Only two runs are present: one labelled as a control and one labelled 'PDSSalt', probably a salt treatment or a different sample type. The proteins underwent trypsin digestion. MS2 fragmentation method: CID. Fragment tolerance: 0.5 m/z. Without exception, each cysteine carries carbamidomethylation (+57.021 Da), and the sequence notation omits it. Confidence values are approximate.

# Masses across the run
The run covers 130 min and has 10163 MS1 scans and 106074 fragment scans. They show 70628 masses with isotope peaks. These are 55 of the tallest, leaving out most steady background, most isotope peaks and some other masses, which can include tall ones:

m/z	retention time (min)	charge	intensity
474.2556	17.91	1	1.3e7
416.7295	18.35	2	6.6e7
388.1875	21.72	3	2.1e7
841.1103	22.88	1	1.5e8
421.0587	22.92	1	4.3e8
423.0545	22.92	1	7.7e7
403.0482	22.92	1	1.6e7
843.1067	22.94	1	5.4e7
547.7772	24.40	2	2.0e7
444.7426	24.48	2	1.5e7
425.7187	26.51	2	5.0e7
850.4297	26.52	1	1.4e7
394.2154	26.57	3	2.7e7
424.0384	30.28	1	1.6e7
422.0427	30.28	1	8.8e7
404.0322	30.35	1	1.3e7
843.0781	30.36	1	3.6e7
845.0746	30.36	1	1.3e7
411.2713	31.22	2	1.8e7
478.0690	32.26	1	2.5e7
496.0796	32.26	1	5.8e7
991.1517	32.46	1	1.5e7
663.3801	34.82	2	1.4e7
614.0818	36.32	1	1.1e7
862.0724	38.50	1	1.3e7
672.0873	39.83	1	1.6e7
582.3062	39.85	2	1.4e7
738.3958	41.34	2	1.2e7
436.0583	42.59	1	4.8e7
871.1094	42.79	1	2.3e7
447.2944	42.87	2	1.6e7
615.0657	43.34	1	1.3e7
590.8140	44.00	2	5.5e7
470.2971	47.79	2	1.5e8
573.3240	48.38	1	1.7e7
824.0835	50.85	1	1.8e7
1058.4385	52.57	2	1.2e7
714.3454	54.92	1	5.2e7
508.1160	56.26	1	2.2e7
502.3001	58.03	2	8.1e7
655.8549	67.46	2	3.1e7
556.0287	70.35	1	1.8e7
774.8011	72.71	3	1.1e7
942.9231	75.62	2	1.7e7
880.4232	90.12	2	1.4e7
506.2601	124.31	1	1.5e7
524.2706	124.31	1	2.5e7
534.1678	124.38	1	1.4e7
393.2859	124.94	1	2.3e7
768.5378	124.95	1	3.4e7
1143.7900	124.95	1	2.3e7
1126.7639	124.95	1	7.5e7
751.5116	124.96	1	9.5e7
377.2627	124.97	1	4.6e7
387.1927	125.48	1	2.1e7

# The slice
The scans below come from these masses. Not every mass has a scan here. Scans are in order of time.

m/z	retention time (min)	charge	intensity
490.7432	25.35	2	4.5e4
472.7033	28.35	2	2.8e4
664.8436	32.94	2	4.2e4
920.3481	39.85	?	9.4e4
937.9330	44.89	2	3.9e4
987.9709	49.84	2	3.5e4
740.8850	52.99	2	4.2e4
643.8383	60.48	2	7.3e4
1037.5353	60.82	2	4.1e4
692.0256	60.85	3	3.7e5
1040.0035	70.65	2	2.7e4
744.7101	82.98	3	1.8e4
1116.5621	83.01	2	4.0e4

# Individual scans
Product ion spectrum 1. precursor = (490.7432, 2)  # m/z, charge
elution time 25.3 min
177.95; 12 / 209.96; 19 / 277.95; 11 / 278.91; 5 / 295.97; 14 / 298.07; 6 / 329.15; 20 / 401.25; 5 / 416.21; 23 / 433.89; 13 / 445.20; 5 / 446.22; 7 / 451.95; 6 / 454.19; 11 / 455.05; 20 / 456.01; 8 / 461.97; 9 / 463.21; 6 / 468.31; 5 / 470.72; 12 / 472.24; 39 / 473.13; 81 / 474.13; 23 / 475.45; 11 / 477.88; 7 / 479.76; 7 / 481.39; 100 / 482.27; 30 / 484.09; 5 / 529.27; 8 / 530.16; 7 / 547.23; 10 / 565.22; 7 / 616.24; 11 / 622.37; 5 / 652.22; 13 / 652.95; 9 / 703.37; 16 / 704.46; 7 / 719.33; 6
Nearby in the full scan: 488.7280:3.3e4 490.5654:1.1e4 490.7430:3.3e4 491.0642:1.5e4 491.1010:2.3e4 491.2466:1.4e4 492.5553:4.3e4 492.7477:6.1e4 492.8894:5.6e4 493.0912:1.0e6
Fragment assignments:
329.15	y3 +GPR
416.21	y4 +S
529.27	y5 +I
616.24	y6 +S
703.37	y7 +S
433.89	y8^2+ +Y
277.95	b3 +GGY
565.22	b6 +SSI
652.22	b7 +S
547.23	b6-18
481.39	p-18^2+
704.46	y7 isotope
ID: GGYSSISGPR
ID confidence: 99%
Also possible: none found

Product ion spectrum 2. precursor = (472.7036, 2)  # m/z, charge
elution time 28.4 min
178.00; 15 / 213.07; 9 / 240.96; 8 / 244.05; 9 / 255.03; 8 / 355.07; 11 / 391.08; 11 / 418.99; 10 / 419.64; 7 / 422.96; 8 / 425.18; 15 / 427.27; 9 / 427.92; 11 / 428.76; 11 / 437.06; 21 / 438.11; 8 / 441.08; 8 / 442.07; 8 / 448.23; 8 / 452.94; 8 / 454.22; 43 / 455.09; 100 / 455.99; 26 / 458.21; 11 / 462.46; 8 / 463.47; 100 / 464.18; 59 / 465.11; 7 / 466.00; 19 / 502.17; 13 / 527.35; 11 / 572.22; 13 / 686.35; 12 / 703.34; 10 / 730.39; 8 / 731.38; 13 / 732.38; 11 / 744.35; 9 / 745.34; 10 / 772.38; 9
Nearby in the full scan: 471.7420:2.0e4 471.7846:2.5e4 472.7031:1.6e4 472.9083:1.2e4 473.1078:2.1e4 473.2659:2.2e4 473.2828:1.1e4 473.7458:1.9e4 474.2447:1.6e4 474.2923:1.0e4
Fragment assignments:
425.18	y3 +DYK
572.22	y4 +F
686.35	y6 +GG
240.96	b2-18
355.07	b4-18
502.17	b5-18
463.47	p-18^2+
ID: EEGGFDYK
ID confidence: 70%
Also possible: none found

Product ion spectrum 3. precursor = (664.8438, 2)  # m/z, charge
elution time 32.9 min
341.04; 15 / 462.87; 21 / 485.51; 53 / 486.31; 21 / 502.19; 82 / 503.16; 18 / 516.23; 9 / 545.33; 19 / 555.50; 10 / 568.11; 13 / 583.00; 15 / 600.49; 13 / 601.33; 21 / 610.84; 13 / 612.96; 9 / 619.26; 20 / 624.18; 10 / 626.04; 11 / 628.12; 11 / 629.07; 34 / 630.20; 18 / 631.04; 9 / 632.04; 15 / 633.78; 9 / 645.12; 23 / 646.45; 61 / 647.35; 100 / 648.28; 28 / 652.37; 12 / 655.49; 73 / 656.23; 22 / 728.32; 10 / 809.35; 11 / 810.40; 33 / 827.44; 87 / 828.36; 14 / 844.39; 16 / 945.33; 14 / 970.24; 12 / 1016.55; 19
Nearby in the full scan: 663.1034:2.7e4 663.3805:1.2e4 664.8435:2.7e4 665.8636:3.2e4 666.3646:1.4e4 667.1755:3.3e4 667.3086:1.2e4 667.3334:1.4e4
Fragment assignments:
502.19	y4
601.33	y5 +V
844.39	y8 +GDA
945.33	y9 +T
1016.55	y10 +A
728.32	b8
827.44	b9 +V
809.35	b9-18
810.40	b9-17
655.49	p-18^2+
503.16	y4 isotope
828.36	b9 isotope
ID: VNVATGDAVPETR
ID confidence: 90%
Also possible: none found

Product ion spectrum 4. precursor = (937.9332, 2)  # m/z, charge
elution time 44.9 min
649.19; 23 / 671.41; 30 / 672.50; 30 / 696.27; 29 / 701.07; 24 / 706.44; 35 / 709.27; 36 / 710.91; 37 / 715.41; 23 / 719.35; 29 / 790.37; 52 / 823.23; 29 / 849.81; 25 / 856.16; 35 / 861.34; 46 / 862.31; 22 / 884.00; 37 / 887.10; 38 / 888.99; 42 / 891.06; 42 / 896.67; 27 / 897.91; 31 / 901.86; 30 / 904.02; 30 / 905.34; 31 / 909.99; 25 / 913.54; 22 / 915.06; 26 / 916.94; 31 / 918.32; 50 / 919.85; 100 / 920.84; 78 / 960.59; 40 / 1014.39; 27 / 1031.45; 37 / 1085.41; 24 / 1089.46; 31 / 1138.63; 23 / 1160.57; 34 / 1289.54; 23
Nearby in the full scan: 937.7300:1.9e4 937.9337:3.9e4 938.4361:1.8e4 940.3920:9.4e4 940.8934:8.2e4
Fragment assignments:
719.35	y7
790.37	y8 +A
861.34	y9 +A
960.59	y10 +V
1089.46	y11 +E
1160.57	y12 +A
1289.54	y13 +E
709.27	y14^2+ +Q
715.41	b7
1014.39	b10 +AEV
1085.41	b11 +A
1138.63	b12-18
862.31	y9 isotope
ID: EAAEGQEAEVAAAATEEAK
ID confidence: 90%
Also possible: none found

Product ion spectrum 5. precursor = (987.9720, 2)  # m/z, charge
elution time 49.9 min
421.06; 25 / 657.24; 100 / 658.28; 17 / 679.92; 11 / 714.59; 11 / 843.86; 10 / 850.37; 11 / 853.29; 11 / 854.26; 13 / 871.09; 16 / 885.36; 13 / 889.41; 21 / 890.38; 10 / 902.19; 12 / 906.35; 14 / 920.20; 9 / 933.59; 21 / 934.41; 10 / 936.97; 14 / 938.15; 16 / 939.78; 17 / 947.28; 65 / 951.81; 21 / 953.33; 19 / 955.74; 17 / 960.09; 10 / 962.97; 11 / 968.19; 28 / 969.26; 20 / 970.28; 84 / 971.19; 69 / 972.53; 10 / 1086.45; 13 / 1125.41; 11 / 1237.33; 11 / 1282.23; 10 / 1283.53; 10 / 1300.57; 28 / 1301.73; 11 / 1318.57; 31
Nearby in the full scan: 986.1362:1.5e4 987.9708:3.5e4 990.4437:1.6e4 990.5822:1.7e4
Fragment assignments:
657.24	y7
885.36	y9 +DL
972.53	y10 +S
1086.45	y11 +N
889.41	b10
1318.57	b14
1300.57	b14-18
658.28	y7 isotope
890.38	b10 isotope
1301.73	b14-18 isotope
ID: DSTTASAALANSDLPGPGSSR
ID confidence: 60%
Also possible: none found

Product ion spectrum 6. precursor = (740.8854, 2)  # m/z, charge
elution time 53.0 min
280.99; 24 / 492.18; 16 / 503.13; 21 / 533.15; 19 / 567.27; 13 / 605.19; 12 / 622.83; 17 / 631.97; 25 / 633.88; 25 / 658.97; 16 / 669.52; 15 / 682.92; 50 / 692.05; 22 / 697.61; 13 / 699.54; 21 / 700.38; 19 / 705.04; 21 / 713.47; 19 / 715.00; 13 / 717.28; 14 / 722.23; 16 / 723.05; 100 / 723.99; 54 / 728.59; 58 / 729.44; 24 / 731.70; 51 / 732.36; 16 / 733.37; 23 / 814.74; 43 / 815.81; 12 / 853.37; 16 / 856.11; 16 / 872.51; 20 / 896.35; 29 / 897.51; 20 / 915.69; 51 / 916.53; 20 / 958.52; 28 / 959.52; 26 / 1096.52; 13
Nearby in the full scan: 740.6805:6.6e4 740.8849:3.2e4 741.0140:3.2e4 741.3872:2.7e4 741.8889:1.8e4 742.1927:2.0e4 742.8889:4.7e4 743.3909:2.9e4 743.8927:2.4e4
Fragment assignments:
533.15	y5
733.37	y7 +TV
896.35	y8 +Y
1096.52	y10 +SL
567.27	b6-18
731.70	p-18^2+
897.51	y8 isotope
ID: LLSASLYTVDGGER
ID confidence: 80%
Also possible: none found

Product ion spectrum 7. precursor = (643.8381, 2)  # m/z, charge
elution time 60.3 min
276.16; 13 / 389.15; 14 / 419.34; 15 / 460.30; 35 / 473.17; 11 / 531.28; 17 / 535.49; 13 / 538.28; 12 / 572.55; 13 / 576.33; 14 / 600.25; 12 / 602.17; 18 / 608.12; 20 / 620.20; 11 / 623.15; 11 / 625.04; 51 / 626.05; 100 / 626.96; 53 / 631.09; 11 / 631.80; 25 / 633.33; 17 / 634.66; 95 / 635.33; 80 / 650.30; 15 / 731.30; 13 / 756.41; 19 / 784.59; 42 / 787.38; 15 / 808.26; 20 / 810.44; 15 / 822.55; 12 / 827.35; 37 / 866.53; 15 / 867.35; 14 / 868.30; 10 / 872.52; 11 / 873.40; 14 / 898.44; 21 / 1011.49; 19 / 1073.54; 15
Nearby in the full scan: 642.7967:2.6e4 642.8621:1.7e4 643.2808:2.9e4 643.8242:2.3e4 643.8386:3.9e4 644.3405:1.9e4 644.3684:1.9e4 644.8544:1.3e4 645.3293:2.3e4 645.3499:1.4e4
Fragment assignments:
276.16	y2 +TR
389.15	y3 +I
460.30	y4 +A
531.28	y5 +A
731.30	y7 +EA
756.41	b9
827.35	b10 +A
898.44	b11 +A
1011.49	b12 +I
538.28	b7-18
634.66	p-18^2+
ID: (ac)-AAAAASAEAAAITR
ID confidence: 75%
Also possible: RSSDAPAAAAIEK (15%)
Different peptides fit this precursor.

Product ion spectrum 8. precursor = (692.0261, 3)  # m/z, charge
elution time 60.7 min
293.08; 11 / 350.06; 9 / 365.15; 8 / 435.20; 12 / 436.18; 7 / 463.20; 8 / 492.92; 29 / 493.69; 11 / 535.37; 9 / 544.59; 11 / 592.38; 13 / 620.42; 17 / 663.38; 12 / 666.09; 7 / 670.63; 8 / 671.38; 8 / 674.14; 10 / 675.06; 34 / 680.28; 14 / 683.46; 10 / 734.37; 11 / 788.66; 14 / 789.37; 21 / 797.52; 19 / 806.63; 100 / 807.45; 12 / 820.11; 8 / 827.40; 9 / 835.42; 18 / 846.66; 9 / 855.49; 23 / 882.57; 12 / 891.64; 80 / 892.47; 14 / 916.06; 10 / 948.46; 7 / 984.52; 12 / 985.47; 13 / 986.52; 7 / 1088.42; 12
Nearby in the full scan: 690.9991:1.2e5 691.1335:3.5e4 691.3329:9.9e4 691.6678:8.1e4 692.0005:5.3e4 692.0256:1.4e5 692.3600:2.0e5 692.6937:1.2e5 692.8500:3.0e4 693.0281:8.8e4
Fragment assignments:
365.15	y3 +SMK
663.38	y6 +NLA
734.37	y7 +A
835.42	y8 +T
948.46	y9 +L
806.63	y16^2+
891.64	y18^2+ +GL
293.08	b2 +YE
350.06	b3 +G
463.20	b4 +L
620.42	b12^2+
820.11	b16^2+
797.52	y16-18^2+
882.57	y18-18^2+
846.66	b17-18^2+
435.20	a4
827.40	a8
855.49	b17^2+ or b8
ID: YEGLPSAHASLLTANLASMK
ID confidence: 99%
Also possible: none found

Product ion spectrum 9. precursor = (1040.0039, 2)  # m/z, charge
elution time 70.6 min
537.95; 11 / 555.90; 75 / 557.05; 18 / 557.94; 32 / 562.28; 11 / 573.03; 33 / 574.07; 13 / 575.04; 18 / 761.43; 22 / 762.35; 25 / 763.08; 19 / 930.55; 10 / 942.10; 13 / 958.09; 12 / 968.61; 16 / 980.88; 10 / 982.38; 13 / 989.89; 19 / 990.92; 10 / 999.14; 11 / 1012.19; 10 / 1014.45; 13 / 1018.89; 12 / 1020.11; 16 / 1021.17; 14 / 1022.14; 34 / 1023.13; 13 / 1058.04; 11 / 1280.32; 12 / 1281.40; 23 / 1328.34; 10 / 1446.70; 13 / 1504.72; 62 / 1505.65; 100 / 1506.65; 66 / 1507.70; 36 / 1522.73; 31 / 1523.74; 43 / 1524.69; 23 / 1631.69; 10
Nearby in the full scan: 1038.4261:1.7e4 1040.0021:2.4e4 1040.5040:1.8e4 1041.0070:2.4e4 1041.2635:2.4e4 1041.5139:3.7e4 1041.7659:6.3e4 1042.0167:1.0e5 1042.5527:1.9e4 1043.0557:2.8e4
Fragment assignments:
562.28	y5
930.55	y9
1446.70	y14
1631.69	b16
ID: EFGGLETGDDQAALLNPGFK
ID confidence: 90%
Also possible: none found

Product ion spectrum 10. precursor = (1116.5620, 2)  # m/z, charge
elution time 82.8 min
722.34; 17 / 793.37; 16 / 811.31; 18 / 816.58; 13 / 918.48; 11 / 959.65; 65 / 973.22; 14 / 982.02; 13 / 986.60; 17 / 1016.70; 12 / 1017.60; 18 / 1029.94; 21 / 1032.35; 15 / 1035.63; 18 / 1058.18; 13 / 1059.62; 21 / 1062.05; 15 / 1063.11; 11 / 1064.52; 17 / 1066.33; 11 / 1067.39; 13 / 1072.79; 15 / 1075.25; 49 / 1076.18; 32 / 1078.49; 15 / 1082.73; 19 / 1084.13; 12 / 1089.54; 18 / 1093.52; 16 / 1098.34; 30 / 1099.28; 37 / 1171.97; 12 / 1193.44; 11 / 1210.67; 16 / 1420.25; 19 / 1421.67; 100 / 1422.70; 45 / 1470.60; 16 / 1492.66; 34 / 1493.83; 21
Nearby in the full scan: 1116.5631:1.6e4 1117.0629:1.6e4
Fragment assignments:
816.58	y8
1421.67	y13
1492.66	y14 +A
959.65	y18^2+
811.31	b8
1093.52	y10-17
722.34	b7-18
793.37	b8-18
1422.70	y13 isotope
1493.83	y14 isotope
ID: EGQPSQLAPVDFFVSTVDPAK
ID confidence: 60%
Also possible: none found

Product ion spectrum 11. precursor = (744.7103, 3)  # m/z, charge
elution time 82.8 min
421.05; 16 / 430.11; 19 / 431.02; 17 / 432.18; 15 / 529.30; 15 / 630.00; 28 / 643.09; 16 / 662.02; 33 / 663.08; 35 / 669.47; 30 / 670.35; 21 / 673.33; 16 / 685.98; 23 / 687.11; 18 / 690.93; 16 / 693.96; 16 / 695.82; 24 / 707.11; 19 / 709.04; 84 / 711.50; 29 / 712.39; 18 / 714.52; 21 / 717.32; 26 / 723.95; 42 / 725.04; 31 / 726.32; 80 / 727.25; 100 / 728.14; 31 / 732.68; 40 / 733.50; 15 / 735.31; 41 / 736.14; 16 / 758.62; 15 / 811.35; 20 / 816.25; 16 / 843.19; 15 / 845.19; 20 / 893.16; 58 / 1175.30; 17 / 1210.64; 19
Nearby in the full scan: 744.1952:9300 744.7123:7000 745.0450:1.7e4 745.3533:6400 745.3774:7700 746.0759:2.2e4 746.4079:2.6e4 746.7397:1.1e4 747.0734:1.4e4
Fragment assignments:
430.11	y4
529.30	y5 +V
717.32	y7 +ST
816.25	y8 +V
663.08	y12^2+
711.50	y13^2+ +P
811.35	b8
709.04	b13^2+
758.62	b14^2+ +V
893.16	b17-18^2+
ID: EGQPSQLAPVDFFVSTVDPAK
ID confidence: 90%
Also possible: none found

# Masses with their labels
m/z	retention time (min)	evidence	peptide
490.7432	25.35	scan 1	GGYSSISGPR
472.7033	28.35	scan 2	EEGGFDYK (uncertain)
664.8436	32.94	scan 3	VNVATGDAVPETR
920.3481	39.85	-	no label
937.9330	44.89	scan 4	EAAEGQEAEVAAAATEEAK
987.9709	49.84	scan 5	DSTTASAALANSDLPGPGSSR (uncertain)
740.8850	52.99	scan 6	LLSASLYTVDGGER (uncertain)
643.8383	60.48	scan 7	(ac)-AAAAASAEAAAITR (uncertain)
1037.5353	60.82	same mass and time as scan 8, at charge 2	YEGLPSAHASLLTANLASMK
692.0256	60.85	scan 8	YEGLPSAHASLLTANLASMK
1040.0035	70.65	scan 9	EFGGLETGDDQAALLNPGFK
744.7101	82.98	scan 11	EGQPSQLAPVDFFVSTVDPAK
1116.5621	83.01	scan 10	EGQPSQLAPVDFFVSTVDPAK (uncertain)